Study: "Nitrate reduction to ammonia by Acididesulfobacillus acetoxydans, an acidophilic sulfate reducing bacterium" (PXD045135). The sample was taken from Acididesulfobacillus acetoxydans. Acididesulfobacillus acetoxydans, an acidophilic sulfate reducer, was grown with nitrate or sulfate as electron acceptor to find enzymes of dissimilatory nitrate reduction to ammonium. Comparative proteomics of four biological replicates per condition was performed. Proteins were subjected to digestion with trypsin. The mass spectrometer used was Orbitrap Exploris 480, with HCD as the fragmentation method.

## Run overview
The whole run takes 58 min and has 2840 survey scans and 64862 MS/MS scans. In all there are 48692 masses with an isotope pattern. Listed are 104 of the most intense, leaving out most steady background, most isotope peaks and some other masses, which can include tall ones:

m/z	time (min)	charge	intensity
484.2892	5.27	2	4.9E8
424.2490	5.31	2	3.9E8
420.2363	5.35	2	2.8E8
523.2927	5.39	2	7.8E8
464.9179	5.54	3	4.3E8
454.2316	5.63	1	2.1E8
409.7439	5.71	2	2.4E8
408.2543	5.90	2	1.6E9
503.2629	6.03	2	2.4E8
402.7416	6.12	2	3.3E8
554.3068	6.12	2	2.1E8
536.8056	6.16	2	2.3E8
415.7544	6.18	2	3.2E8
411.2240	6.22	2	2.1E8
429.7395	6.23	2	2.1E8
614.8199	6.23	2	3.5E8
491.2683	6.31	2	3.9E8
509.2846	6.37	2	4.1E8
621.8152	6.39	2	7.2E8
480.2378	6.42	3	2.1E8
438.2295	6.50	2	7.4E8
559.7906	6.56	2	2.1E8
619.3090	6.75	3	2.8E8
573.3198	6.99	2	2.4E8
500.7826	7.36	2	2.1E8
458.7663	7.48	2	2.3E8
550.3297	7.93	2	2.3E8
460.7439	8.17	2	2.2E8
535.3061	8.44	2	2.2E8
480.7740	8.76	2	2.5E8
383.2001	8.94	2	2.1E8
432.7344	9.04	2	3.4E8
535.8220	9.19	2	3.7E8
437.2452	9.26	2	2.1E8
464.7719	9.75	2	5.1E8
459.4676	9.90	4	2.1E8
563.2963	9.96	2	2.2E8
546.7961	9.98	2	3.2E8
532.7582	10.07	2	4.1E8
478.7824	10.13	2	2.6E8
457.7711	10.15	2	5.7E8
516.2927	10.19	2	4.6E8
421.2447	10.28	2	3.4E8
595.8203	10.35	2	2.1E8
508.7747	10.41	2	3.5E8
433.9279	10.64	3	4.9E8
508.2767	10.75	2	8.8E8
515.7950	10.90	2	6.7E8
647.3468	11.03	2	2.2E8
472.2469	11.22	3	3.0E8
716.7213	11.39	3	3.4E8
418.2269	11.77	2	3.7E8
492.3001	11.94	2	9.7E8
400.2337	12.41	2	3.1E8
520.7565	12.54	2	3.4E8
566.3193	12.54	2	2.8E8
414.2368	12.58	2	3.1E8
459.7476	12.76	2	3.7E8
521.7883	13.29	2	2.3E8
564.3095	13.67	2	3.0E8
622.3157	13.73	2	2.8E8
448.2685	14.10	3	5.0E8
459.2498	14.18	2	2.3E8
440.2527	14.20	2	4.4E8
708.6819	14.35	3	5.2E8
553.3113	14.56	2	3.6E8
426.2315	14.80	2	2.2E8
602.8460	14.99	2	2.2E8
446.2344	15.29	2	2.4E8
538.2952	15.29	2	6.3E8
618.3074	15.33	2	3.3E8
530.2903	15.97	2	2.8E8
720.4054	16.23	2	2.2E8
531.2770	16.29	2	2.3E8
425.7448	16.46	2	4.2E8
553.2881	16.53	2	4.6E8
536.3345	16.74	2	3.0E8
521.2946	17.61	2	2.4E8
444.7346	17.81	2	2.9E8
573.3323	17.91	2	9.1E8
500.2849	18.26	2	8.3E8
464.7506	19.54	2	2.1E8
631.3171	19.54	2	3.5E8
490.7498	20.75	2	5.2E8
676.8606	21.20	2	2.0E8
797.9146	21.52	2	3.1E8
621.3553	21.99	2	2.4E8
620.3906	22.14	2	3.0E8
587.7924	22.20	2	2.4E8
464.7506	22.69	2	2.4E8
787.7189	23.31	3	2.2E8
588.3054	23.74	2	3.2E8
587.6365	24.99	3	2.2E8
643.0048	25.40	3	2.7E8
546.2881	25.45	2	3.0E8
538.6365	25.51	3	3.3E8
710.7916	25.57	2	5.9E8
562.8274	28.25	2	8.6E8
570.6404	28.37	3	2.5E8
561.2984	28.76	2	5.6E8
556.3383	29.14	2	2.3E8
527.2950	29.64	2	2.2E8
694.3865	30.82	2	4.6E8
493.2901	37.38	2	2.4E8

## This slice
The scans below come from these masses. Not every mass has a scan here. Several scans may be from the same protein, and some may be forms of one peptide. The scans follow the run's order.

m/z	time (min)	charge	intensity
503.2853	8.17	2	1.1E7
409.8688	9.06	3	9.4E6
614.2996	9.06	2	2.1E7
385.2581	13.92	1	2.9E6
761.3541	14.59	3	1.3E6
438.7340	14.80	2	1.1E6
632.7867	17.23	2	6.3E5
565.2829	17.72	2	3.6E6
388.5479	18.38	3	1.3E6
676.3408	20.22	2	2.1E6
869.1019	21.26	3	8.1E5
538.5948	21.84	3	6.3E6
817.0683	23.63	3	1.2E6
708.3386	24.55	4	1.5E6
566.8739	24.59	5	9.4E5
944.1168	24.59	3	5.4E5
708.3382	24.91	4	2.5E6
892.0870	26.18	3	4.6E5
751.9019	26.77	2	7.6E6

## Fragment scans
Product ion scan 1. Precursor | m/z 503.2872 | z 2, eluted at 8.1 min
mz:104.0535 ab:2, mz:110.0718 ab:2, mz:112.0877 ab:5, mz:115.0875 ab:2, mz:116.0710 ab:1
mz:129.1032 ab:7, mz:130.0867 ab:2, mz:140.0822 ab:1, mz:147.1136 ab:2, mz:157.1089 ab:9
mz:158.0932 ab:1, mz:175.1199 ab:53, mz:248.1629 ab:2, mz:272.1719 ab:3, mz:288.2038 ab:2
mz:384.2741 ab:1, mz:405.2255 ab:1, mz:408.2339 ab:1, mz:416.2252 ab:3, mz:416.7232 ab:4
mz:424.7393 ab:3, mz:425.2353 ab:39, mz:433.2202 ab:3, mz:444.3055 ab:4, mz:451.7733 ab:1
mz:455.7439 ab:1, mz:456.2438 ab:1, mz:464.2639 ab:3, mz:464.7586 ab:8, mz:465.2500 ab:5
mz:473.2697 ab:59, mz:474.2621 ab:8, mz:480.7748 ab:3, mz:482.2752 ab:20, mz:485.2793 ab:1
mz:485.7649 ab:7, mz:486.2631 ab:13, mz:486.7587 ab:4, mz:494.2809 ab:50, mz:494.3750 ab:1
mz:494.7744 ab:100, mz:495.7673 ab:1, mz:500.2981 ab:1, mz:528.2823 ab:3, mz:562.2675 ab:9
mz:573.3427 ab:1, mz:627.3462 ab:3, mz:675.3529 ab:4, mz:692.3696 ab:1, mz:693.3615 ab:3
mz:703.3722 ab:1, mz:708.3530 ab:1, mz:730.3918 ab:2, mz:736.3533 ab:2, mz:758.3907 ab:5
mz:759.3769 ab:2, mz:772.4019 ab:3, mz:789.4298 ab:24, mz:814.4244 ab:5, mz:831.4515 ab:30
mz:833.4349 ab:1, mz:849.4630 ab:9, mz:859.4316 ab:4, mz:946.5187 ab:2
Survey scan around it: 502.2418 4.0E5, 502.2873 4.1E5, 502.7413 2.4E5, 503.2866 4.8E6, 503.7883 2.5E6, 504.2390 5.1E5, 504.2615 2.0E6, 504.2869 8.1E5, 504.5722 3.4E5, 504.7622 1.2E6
Annotation: 175.1199 is y1 | 444.3055 is y3 | 573.3427 is y4 | 849.4630 is y6 | 425.2353 is y6(2+) | 433.2202 is b3 | 562.2675 is b4 | 675.3529 is b5 | 831.4515 is b6 | 416.2252 is b6(2+) | 157.1089 is y1-18 | 158.0932 is y1-17 | 416.7232 is y6-17(2+) | 814.4244 is b6-17 | 405.2255 is a3 | 494.2809 is precursor-18(2+) | 494.7744 is precursor-17(2+) | 112.0877 is imm R-17
Hits:
1. RFEELRR, fairly confident
From: Oligopeptidase F (DEACI_1797, A0A8S0WN92)
Looks chimeric with: RIEEVMTK (2+), giving 147.1136 is y1 | 248.1629 is y2 | 528.2823 is b4 | 627.3462 is b5 | 736.3533 is y6 | 758.3907 is b6

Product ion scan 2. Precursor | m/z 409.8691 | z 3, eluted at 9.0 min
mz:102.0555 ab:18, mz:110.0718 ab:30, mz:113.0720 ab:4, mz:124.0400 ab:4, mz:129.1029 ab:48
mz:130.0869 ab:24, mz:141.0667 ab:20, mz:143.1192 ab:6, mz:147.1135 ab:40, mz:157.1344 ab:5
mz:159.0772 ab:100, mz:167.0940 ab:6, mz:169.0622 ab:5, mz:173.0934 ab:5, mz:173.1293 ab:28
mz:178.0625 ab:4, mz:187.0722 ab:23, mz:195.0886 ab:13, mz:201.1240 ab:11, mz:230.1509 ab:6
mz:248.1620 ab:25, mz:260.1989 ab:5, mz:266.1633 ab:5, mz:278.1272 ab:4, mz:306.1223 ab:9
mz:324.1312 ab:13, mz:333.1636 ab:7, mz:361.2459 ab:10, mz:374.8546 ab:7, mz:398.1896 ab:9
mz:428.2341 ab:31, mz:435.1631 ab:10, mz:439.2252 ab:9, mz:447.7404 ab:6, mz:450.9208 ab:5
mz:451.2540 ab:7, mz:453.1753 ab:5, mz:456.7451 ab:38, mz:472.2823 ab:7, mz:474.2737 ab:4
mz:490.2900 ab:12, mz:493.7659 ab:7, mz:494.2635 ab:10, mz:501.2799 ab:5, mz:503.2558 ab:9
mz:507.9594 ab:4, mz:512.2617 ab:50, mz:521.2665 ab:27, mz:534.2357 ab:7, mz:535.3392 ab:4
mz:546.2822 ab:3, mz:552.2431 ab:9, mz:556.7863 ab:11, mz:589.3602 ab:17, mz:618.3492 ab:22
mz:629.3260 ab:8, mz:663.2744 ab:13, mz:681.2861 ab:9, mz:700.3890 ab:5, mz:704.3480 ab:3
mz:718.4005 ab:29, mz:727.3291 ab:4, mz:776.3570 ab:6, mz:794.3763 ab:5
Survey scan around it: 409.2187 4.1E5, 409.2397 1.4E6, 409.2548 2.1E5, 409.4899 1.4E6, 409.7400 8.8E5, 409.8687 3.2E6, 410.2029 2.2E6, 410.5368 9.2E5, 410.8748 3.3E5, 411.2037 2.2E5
Annotation: 147.1135 is y1 | 248.1620 is y2 | 361.2459 is y3 | 490.2900 is y4 | 589.3602 is y5 | 718.4005 is y6 | 428.2341 is y7(2+) | 456.7451 is y8(2+) | 521.2665 is y9(2+) | 556.7863 is y10(2+) | 187.0722 is b2 | 129.1029 is y1-18 | 130.0869 is y1-17 | 230.1509 is y2-18 | 472.2823 is y4-18 | 700.3890 is y6-18 | 447.7404 is y8-18(2+) | 512.2617 is y9-18(2+) | 169.0622 is b2-18 | 159.0772 is a2 | 167.0940 is int(GH-28) | 195.0886 is int(GH) | 306.1223 is int(EGH-18) | 324.1312 is int(EGH) | 453.1753 is int(EGHE) | 102.0555 is imm E | 110.0718 is imm H
Hits:
1. DAEGHEVELTK, confident
From: Oligopeptidase F (DEACI_1797, A0A8S0WN92)

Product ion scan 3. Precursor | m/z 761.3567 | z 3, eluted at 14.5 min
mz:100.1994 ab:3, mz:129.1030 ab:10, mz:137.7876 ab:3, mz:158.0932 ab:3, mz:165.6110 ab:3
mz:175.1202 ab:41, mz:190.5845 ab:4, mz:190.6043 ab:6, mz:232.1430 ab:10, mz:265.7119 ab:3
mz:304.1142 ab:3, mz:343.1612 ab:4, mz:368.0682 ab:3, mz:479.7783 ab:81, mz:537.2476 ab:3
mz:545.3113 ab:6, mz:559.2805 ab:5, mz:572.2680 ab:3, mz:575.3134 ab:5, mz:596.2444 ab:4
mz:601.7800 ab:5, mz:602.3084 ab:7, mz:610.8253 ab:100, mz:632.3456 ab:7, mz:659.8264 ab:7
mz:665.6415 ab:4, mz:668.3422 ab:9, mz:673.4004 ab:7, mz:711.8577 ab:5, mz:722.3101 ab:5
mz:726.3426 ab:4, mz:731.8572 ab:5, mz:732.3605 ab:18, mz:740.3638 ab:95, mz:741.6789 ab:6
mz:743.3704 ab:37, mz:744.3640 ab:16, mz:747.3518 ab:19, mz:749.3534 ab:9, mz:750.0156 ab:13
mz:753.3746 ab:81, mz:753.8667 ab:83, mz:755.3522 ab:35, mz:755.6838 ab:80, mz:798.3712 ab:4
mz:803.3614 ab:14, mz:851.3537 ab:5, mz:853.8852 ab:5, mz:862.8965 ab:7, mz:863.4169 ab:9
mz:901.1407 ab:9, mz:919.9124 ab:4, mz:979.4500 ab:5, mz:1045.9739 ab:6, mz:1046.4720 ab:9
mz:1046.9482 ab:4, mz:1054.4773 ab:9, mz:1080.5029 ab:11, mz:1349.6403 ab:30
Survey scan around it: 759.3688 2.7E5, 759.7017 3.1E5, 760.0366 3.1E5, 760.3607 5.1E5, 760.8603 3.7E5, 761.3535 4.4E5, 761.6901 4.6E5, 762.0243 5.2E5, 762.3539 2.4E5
Annotation: 175.1202 is y1 | 1080.5029 is y9 | 740.3638 is y12(2+) | 919.9124 is y15(2+) | 665.6415 is y16(3+) | 559.2805 is b4 | 803.3614 is b6 | 537.2476 is b8(2+) | 601.7800 is b9(2+) | 1054.4773 is b17(2+) | 158.0932 is y1-17 | 731.8572 is y12-17(2+) | 853.8852 is y14-17(2+) | 1045.9739 is b17-17(2+) | 755.3522 is precursor-18(3+) | 755.6838 is precursor-17(3+) | 1046.4720 is b17-17(2+) iso1
Hits:
1. MRRDEDNREPLYQGMTDR, fairly confident
From: Oligopeptidase F (DEACI_1797, A0A8S0WN92)

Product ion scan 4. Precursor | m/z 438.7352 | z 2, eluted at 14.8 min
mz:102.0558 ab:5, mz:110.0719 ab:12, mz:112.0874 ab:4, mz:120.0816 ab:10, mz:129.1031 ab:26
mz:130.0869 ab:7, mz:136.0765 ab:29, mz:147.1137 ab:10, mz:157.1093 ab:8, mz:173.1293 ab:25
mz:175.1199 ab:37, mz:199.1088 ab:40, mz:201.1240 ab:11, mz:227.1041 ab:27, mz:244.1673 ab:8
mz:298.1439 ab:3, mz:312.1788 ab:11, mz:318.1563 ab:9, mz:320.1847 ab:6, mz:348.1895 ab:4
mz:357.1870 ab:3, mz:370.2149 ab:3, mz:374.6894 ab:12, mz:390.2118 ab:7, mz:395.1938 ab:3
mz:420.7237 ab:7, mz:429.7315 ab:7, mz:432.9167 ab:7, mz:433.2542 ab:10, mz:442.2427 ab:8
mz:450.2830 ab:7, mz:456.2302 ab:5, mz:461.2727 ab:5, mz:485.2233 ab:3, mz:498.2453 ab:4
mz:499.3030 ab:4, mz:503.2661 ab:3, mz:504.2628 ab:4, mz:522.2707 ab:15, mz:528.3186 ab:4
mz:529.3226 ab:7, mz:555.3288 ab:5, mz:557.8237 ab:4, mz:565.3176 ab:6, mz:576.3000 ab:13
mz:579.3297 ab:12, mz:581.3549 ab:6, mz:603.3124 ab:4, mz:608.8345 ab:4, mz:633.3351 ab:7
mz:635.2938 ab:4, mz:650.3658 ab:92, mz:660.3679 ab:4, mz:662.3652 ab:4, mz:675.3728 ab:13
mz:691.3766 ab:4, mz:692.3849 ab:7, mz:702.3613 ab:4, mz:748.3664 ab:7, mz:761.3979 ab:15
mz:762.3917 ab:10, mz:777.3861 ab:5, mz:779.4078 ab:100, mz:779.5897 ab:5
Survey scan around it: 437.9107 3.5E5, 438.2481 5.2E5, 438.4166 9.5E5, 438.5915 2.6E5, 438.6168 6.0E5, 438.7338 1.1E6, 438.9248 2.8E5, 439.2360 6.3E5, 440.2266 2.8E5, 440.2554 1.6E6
Annotation: 147.1137 is y1 | 450.2830 is y3 | 579.3297 is y4 | 650.3658 is y5 | 779.4078 is y6 | 390.2118 is y6(2+) | 227.1041 is b2 | 298.1439 is b3 | 129.1031 is y1-18 | 130.0869 is y1-17 | 433.2542 is y3-17 | 633.3351 is y5-17 | 761.3979 is y6-18 | 762.3917 is y6-17 | 199.1088 is a2 | 429.7315 is precursor-18(2+) | 504.2628 is int(AERF) | 102.0558 is imm E | 112.0874 is imm R-17 | 120.0816 is imm F
Hits:
1. PEAERFK, confident
From: Oligopeptidase F (DEACI_1797, A0A8S0WN92)

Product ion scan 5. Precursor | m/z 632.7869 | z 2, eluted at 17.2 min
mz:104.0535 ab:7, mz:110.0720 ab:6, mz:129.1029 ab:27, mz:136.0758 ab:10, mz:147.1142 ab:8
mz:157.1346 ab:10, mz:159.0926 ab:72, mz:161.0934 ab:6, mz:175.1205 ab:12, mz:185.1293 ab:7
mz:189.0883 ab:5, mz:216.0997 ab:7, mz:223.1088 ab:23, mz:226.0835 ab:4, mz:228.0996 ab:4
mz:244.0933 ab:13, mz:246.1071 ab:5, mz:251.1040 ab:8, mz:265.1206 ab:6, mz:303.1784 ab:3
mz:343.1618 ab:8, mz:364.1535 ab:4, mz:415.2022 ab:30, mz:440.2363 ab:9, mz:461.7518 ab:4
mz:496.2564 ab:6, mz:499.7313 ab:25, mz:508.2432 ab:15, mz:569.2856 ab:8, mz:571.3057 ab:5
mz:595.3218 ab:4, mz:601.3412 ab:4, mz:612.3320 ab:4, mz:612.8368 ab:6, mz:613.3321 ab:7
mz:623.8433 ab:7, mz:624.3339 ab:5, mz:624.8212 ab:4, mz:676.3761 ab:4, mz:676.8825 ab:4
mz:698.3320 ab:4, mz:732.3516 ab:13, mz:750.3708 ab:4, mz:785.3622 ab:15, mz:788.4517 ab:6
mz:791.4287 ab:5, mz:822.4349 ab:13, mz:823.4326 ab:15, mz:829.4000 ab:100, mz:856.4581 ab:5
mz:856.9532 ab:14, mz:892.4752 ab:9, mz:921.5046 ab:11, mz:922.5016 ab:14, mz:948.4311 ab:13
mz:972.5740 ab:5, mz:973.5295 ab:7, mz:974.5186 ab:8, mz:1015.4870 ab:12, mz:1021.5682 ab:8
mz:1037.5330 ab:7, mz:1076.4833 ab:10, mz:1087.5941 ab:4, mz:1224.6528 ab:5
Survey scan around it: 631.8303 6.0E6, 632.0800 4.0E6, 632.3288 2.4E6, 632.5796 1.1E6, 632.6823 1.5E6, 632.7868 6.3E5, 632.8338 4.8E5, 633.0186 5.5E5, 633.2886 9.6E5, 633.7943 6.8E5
Annotation: 175.1205 is y1 | 496.2564 is y4 | 698.3320 is y5 | 785.3622 is y6 | 948.4311 is y7 | 1076.4833 is y9 | 189.0883 is b2 | 246.1071 is b3 | 228.0996 is b3-18 | 161.0934 is a2 | 216.0997 is int(SGA) | 136.0758 is imm Y | 159.0926 is imm W
Hits:
1. TSGAYSW(ox)GTYR, leaning
From: Oligopeptidase F (DEACI_1797, A0A8S0WN92), if the peptide is right

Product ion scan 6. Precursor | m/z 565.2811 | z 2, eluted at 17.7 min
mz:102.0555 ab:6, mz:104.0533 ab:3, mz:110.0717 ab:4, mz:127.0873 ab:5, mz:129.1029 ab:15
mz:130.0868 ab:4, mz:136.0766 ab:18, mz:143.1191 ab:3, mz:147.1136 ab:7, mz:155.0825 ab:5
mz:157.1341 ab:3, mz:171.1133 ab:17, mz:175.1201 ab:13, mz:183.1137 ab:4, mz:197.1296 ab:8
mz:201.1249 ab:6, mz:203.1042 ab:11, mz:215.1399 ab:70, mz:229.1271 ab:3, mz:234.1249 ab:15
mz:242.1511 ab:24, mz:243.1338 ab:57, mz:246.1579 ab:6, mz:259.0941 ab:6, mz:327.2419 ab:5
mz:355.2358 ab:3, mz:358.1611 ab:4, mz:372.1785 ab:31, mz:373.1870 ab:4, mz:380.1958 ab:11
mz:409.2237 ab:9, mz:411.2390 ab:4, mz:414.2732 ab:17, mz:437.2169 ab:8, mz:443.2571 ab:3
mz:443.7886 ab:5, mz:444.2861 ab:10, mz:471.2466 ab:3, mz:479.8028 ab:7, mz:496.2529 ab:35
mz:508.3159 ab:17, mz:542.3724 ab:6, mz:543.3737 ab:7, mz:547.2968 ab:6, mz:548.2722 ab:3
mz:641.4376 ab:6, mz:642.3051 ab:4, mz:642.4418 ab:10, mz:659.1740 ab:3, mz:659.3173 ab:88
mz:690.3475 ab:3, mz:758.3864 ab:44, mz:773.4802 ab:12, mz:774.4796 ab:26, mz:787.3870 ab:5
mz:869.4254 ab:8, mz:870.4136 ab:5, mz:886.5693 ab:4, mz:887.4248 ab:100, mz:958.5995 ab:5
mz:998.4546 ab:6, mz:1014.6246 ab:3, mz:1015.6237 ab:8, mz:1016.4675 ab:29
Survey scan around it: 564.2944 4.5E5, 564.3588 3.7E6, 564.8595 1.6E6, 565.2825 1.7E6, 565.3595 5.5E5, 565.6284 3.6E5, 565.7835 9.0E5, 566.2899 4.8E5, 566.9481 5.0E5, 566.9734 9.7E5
Annotation: 175.1201 is y1 | 246.1579 is y2 | 409.2237 is y3 | 496.2529 is y4 | 659.3173 is y5 | 758.3864 is y6 | 887.4248 is y7 | 1016.4675 is y8 | 243.1338 is b2 | 372.1785 is b3 | 471.2466 is b4 | 229.1271 is y2-17 | 869.4254 is y7-18 | 870.4136 is y7-17 | 998.4546 is y8-18 | 215.1399 is a2 | 259.0941 is int(EE) | 358.1611 is int(EEV) | 102.0555 is imm E | 136.0766 is imm Y
Hits:
1. LEEVYSYAR, confident
From: Oligopeptidase F (DEACI_1797, A0A8S0WN92)
Looks chimeric with: LGALMVKPGLK (2+), giving 147.1136 is y1 | 171.1133 is b2 | 242.1511 is b3 | 355.2358 is b4 | 414.2732 is y4 | 542.3724 is y5 | 641.4376 is y6

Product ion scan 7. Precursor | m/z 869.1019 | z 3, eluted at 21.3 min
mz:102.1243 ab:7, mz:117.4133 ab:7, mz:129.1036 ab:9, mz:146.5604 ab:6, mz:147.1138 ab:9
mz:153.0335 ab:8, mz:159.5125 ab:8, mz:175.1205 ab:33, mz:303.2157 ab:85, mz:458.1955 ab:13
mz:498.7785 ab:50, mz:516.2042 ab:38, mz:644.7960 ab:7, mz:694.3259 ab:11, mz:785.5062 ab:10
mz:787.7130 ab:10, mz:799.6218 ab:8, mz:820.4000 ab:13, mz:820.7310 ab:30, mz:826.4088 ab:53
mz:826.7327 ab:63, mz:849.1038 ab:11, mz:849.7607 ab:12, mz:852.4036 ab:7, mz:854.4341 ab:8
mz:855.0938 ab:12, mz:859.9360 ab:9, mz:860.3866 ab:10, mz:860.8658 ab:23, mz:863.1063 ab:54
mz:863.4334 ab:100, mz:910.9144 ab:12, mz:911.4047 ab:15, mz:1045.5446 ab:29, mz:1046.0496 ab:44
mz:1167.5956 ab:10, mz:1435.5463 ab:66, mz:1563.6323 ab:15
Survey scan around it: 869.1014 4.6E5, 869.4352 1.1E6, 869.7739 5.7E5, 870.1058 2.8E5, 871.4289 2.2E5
Annotation: 147.1138 is y1 | 785.5062 is y8 | 1045.5446 is y19(2+) | 1167.5956 is y21(2+) | 516.2042 is b4 | 458.1955 is b7(2+) | 644.7960 is b10(2+) | 910.9144 is b15(2+) | 129.1036 is y1-18 | 863.1063 is precursor-18(3+) | 863.4334 is precursor-17(3+) | 1046.0496 is y19(2+) iso1
Hits:
1. RDEDNREPLYQGMTDRAGALAVK, fairly confident
From: Oligopeptidase F (DEACI_1797, A0A8S0WN92)

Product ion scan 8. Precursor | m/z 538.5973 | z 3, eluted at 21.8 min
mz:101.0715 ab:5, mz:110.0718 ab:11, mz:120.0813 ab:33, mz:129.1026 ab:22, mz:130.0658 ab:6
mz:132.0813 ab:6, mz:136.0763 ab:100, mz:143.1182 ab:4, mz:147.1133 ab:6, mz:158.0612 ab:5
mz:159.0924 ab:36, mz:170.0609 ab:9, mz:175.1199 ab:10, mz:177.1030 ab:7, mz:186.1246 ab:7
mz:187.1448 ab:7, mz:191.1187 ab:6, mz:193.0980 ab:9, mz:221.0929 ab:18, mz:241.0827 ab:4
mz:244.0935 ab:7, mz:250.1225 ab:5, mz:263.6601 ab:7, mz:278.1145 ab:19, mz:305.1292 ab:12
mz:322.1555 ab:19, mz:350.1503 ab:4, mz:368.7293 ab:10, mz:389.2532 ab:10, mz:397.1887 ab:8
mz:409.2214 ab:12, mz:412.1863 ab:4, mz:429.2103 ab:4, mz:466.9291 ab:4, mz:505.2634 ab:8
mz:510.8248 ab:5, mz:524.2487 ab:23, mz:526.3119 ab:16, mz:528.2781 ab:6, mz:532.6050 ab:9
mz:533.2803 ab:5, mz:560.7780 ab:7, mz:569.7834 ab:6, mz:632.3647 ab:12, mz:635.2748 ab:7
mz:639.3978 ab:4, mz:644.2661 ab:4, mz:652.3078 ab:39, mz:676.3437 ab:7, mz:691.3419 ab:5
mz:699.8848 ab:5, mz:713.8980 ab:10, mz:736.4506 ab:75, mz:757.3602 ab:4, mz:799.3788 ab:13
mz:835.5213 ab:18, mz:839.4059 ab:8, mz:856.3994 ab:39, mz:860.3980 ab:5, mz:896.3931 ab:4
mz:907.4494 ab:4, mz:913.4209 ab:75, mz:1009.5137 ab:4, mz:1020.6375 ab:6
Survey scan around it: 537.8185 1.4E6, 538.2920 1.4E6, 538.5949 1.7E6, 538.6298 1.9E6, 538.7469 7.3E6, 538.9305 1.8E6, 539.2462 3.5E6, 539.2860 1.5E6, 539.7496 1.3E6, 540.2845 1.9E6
Annotation: 147.1133 is y1 | 676.3437 is y5 | 839.4059 is y6 | 1009.5137 is y8 | 505.2634 is y8(2+) | 569.7834 is y9(2+) | 429.2103 is y10(3+) | 129.1026 is y1-18 | 560.7780 is y9-18(2+) | 241.0827 is b2-17 | 644.2661 is b6-18 | 757.3602 is b7-18 | 101.0715 is a1 | 110.0718 is imm H | 120.0813 is imm F | 136.0763 is imm Y
Hits:
1. QEAFEGLYHTYQK, fairly confident
From: Oligopeptidase F (DEACI_1797, A0A8S0WN92)
Looks chimeric with: YGGFQDSFR (2+), giving 175.1199 is y1 | 221.0929 is b2 | 278.1145 is b3 | 409.2214 is y3 | 524.2487 is y4 | 652.3078 is y5 | 799.3788 is y6 | 856.3994 is y7 | 913.4209 is y8

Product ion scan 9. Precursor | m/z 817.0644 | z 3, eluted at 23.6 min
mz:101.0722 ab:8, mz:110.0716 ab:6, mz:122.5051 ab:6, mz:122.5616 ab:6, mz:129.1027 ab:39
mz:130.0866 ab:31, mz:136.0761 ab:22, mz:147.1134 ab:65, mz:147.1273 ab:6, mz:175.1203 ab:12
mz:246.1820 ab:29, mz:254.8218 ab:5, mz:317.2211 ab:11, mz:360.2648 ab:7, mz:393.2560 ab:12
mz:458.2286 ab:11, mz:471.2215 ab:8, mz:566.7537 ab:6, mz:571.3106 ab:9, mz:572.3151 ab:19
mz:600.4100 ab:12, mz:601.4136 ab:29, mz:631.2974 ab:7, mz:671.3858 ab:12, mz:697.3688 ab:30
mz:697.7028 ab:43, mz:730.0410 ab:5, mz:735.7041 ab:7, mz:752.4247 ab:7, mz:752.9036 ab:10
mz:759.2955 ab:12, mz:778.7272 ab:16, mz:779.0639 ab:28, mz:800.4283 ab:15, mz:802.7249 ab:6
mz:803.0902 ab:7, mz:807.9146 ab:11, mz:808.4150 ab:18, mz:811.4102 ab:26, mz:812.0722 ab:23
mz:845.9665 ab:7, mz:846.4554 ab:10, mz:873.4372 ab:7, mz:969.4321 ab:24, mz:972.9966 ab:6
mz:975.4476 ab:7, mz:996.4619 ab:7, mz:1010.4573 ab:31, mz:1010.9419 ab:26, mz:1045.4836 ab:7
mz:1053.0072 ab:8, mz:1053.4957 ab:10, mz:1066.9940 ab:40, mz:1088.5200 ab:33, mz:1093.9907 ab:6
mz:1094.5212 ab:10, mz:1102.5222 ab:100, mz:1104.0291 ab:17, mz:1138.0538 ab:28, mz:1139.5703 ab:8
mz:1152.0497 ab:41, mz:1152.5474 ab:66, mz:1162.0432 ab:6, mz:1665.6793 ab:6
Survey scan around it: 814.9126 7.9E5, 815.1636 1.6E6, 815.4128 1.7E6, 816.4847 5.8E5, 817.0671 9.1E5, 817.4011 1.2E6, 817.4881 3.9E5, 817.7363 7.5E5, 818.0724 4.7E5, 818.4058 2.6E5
Annotation: 147.1134 is y1 | 246.1820 is y2 | 317.2211 is y3 | 393.2560 is y8(2+) | 845.9665 is y16(2+) | 697.3688 is y19(3+) | 778.7272 is y21(3+) | 759.2955 is b6 | 969.4321 is b8 | 566.7537 is b9(2+) | 1010.4573 is b18(2+) | 1066.9940 is b19(2+) | 1102.5222 is b20(2+) | 1152.0497 is b21(2+) | 129.1027 is y1-18 | 130.0866 is y1-17 | 1093.9907 is b20-17(2+) | 101.0722 is imm Q | 136.0761 is imm Y | 697.7028 is y19(3+) iso1 | 779.0639 is y21(3+) iso1 | 1152.5474 is b21(2+) iso1
Hits:
1. DEDNREPLYQGMTDRAGALAVK, fairly confident
From: Oligopeptidase F (DEACI_1797, A0A8S0WN92)

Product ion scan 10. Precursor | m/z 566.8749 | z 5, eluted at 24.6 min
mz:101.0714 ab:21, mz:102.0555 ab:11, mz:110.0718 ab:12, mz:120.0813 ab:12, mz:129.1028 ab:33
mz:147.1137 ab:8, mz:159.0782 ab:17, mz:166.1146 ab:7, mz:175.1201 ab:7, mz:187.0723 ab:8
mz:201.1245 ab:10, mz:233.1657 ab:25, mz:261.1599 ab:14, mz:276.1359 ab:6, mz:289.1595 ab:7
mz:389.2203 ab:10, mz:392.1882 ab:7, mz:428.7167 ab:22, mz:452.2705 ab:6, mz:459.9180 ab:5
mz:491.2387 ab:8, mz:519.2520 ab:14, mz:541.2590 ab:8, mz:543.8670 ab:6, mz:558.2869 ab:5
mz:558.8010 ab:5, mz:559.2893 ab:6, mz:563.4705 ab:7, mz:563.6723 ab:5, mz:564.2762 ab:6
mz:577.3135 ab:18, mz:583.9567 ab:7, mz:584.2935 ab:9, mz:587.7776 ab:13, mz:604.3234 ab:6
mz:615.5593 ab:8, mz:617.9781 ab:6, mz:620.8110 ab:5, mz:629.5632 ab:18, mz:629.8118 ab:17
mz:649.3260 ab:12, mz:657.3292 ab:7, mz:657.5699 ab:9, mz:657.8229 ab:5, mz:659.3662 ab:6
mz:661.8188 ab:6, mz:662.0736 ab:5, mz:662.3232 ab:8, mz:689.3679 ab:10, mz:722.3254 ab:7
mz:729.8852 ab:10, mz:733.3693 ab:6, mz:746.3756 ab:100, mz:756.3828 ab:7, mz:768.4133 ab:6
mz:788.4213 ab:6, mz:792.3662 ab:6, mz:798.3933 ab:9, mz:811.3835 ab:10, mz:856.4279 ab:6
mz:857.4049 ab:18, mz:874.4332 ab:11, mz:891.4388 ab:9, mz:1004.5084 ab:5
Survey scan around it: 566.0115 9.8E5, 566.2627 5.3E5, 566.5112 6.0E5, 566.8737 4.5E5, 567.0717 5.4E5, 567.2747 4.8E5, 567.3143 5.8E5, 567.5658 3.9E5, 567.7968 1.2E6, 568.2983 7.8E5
Annotation: 175.1201 is y1 | 166.1146 is y2(2+) | 519.2520 is y8(2+) | 587.7776 is y9(2+) | 392.1882 is y9(3+) | 811.3835 is y13(2+) | 541.2590 is y13(3+) | 583.9567 is y14(3+) | 543.8670 is y23(5+) | 187.0723 is b2 | 159.0782 is a2 | 563.4705 is precursor-17(5+) | 102.0555 is imm E | 110.0718 is imm H | 120.0813 is imm F | 563.6723 is precursor-17(5+) iso1 | 584.2935 is y14(3+) iso1
Hits:
1. DAEGHEVELTKGNYLHFMESPDRR, fairly confident
From: Oligopeptidase F (DEACI_1797, A0A8S0WN92)
Looks chimeric with: LFQPPEEFK (2+), giving 147.1137 is y1 | 261.1599 is b2 | 389.2203 is b3 | 649.3260 is y5 | 746.3756 is y6 | 874.4332 is y7

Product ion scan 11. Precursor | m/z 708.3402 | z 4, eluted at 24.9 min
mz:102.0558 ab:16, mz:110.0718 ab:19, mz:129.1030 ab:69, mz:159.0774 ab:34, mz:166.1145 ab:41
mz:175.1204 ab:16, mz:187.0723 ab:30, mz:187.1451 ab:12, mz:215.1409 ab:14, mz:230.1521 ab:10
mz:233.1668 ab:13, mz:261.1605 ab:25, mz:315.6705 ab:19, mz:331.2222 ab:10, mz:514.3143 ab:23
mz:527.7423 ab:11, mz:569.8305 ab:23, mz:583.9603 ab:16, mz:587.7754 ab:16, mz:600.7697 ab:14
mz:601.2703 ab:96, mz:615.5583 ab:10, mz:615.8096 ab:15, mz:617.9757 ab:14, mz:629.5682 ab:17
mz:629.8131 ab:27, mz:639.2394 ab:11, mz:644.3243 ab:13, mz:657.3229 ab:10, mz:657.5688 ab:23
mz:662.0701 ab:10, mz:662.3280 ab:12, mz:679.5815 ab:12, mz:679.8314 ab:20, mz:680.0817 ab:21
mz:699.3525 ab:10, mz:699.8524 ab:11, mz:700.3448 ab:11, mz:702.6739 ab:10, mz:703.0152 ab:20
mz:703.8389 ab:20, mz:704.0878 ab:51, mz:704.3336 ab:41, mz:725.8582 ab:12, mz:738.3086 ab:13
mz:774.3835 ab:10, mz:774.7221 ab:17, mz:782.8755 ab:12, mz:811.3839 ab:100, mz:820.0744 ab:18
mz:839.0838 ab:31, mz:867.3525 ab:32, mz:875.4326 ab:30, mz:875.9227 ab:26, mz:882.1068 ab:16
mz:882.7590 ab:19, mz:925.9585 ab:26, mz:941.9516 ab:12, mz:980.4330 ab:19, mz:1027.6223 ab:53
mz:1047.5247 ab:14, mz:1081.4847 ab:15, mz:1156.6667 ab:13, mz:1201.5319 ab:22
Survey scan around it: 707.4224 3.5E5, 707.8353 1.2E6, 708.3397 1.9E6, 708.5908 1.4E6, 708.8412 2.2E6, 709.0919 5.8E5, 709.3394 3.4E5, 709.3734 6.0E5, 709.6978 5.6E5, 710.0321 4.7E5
Same neutral mass as scan 10, in a different charge state and at about the same time. Shared peaks include that scan's b2, y1, y2(2+), y9(2+), y13(2+) and y14(3+).
Annotation: 175.1204 is y1 | 331.2222 is y2 | 166.1145 is y2(2+) | 315.6705 is y5(2+) | 587.7754 is y9(2+) | 644.3243 is y10(2+) | 725.8582 is y11(2+) | 782.8755 is y12(2+) | 811.3839 is y13(2+) | 875.4326 is y14(2+) | 583.9603 is y14(3+) | 925.9585 is y15(2+) | 774.3835 is y19(3+) | 820.0744 is y20(3+) | 839.0838 is y21(3+) | 679.5815 is y23(4+) | 187.0723 is b2 | 639.2394 is b6 | 738.3086 is b7 | 867.3525 is b8 | 980.4330 is b9 | 1081.4847 is b10 | 159.0774 is a2 | 703.8389 is precursor-18(4+) | 704.0878 is precursor-17(4+) | 187.1451 is int(LT-28) | 215.1409 is int(LT) | 230.1521 is int(TK) | 102.0558 is imm E | 110.0718 is imm H | 679.8314 is y23(4+) iso1 | 680.0817 is y23(4+) iso2 | 704.3336 is precursor-17(4+) iso1 | 774.7221 is y19(3+) iso1
Hits:
1. DAEGHEVELTKGNYLHFMESPDRR, confident
From: Oligopeptidase F (DEACI_1797, A0A8S0WN92)

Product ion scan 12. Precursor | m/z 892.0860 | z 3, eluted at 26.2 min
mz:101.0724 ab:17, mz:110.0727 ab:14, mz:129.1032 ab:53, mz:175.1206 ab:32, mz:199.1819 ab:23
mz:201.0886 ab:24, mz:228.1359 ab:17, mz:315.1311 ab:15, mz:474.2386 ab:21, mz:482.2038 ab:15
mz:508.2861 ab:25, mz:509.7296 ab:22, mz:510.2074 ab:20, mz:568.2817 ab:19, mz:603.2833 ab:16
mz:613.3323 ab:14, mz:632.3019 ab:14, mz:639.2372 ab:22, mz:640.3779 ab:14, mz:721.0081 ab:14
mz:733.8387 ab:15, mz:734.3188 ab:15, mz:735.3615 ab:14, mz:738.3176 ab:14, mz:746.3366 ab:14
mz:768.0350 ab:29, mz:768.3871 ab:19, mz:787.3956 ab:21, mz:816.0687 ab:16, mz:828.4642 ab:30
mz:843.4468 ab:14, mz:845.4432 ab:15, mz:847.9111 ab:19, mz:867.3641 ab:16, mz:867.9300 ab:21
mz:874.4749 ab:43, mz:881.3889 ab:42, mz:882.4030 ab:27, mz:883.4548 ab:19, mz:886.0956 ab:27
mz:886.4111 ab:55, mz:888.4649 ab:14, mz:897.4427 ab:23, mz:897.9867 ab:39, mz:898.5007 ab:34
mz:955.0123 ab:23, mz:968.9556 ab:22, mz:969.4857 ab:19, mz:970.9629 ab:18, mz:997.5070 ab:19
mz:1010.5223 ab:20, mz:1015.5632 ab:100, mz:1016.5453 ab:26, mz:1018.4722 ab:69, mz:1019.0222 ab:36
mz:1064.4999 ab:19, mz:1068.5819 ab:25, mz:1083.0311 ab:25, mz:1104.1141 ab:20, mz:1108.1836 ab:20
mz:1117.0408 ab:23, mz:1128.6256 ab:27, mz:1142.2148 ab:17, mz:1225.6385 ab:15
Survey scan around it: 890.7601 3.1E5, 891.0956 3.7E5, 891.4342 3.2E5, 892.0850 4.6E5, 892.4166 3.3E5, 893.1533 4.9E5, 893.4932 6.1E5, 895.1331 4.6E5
Against scan 11, this peptide measures about 156.10 Da lighter. The peaks in common include that scan's b6, b7, b8 and y1. Shifted by that mass, divided by the ion's charge: scan 11's y9(2+) to 509.7296 (y8(2+) here), y15(2+) to 847.9111 (y14(2+) here).
Annotation: 175.1206 is y1 | 474.2386 is y4 | 603.2833 is y5 | 734.3188 is y6 | 881.3889 is y7 | 509.7296 is y8(2+) | 847.9111 is y14(2+) | 968.9556 is y16(2+) | 1083.0311 is y18(2+) | 510.2074 is b5 | 639.2372 is b6 | 738.3176 is b7 | 867.3641 is b8 | 897.4427 is b16(2+) | 970.9629 is b17(2+) | 482.2038 is a5 | 886.0956 is precursor-18(3+) | 886.4111 is precursor-17(3+) | 110.0727 is imm H
Hits:
1. DAEGHEVELTKGNYLHFMESPDR, confident
From: Oligopeptidase F (DEACI_1797, A0A8S0WN92)

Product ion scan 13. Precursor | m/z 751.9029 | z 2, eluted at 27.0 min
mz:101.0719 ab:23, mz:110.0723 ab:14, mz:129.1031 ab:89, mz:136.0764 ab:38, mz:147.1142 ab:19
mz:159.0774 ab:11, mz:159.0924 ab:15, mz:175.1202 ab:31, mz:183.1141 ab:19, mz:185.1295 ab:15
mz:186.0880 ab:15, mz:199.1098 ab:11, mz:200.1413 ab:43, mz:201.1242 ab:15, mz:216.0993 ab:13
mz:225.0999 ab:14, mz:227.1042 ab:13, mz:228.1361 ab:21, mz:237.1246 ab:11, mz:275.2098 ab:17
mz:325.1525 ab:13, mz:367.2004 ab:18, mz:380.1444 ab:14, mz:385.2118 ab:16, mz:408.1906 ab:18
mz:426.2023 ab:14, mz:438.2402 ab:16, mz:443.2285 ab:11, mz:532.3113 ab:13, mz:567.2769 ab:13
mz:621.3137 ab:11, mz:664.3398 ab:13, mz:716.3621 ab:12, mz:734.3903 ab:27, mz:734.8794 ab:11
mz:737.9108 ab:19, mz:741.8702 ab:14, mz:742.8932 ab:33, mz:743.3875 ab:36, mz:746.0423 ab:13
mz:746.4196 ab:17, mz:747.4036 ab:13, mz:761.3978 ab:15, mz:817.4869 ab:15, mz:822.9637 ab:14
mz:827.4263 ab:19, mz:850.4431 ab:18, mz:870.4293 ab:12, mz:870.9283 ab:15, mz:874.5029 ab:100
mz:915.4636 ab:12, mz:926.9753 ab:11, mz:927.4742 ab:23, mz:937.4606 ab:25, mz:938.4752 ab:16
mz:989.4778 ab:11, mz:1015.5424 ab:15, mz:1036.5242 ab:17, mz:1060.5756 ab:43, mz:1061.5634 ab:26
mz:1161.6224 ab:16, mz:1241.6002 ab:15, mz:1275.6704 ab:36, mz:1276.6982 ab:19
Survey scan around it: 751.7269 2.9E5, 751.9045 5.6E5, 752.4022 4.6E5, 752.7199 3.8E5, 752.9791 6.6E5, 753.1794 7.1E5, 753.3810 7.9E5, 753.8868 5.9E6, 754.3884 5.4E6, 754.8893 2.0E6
Annotation: 147.1142 is y1 | 532.3113 is y5 | 817.4869 is y8 | 874.5029 is y9 | 1060.5756 is y10 | 1161.6224 is y11 | 1275.6704 is y12 | 228.1361 is b2 | 443.2285 is b4 | 129.1031 is y1-18 | 325.1525 is b3-17 | 426.2023 is b4-17 | 101.0719 is a1 | 200.1413 is a2 | 742.8932 is precursor-18(2+) | 743.3875 is precursor-17(2+) | 159.0924 is imm W
Hits:
1. QVNTWGATLNASIK, confident
From: Oligopeptidase F (DEACI_1797, A0A8S0WN92)

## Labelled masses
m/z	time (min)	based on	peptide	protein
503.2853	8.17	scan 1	RFEELRR	Oligopeptidase F (A0A8S0WN92)
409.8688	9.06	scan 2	DAEGHEVELTK	Oligopeptidase F (A0A8S0WN92)
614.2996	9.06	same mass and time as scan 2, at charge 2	DAEGHEVELTK	Oligopeptidase F (A0A8S0WN92)
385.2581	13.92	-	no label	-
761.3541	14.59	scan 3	MRRDEDNREPLYQGMTDR	Oligopeptidase F (A0A8S0WN92)
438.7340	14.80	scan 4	PEAERFK	Oligopeptidase F (A0A8S0WN92)
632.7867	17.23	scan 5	TSGAYSW(ox)GTYR (uncertain)	Oligopeptidase F (A0A8S0WN92), if the peptide is right
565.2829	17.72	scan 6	LEEVYSYAR	Oligopeptidase F (A0A8S0WN92)
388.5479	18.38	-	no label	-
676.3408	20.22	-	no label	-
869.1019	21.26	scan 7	RDEDNREPLYQGMTDRAGALAVK	Oligopeptidase F (A0A8S0WN92)
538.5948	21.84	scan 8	QEAFEGLYHTYQK	Oligopeptidase F (A0A8S0WN92)
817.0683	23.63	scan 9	DEDNREPLYQGMTDRAGALAVK	Oligopeptidase F (A0A8S0WN92)
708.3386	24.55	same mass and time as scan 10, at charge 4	DAEGHEVELTKGNYLHFMESPDRR	Oligopeptidase F (A0A8S0WN92)
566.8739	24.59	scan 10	DAEGHEVELTKGNYLHFMESPDRR	Oligopeptidase F (A0A8S0WN92)
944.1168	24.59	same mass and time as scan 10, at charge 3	DAEGHEVELTKGNYLHFMESPDRR	Oligopeptidase F (A0A8S0WN92)
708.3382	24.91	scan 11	DAEGHEVELTKGNYLHFMESPDRR	Oligopeptidase F (A0A8S0WN92)
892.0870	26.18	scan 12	DAEGHEVELTKGNYLHFMESPDR	Oligopeptidase F (A0A8S0WN92)
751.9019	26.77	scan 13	QVNTWGATLNASIK	Oligopeptidase F (A0A8S0WN92)

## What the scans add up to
- Scans 1, 2, 3, 4, 6, 7, 8, 9, 10, 11, 12 and 13: 11 peptides of Oligopeptidase F (DEACI_1797, A0A8S0WN92). These scans cover residues 42-48, 72-105, 124-130, 189-212 and 215-241 of its 603 residues. Scan 5 may belong here too.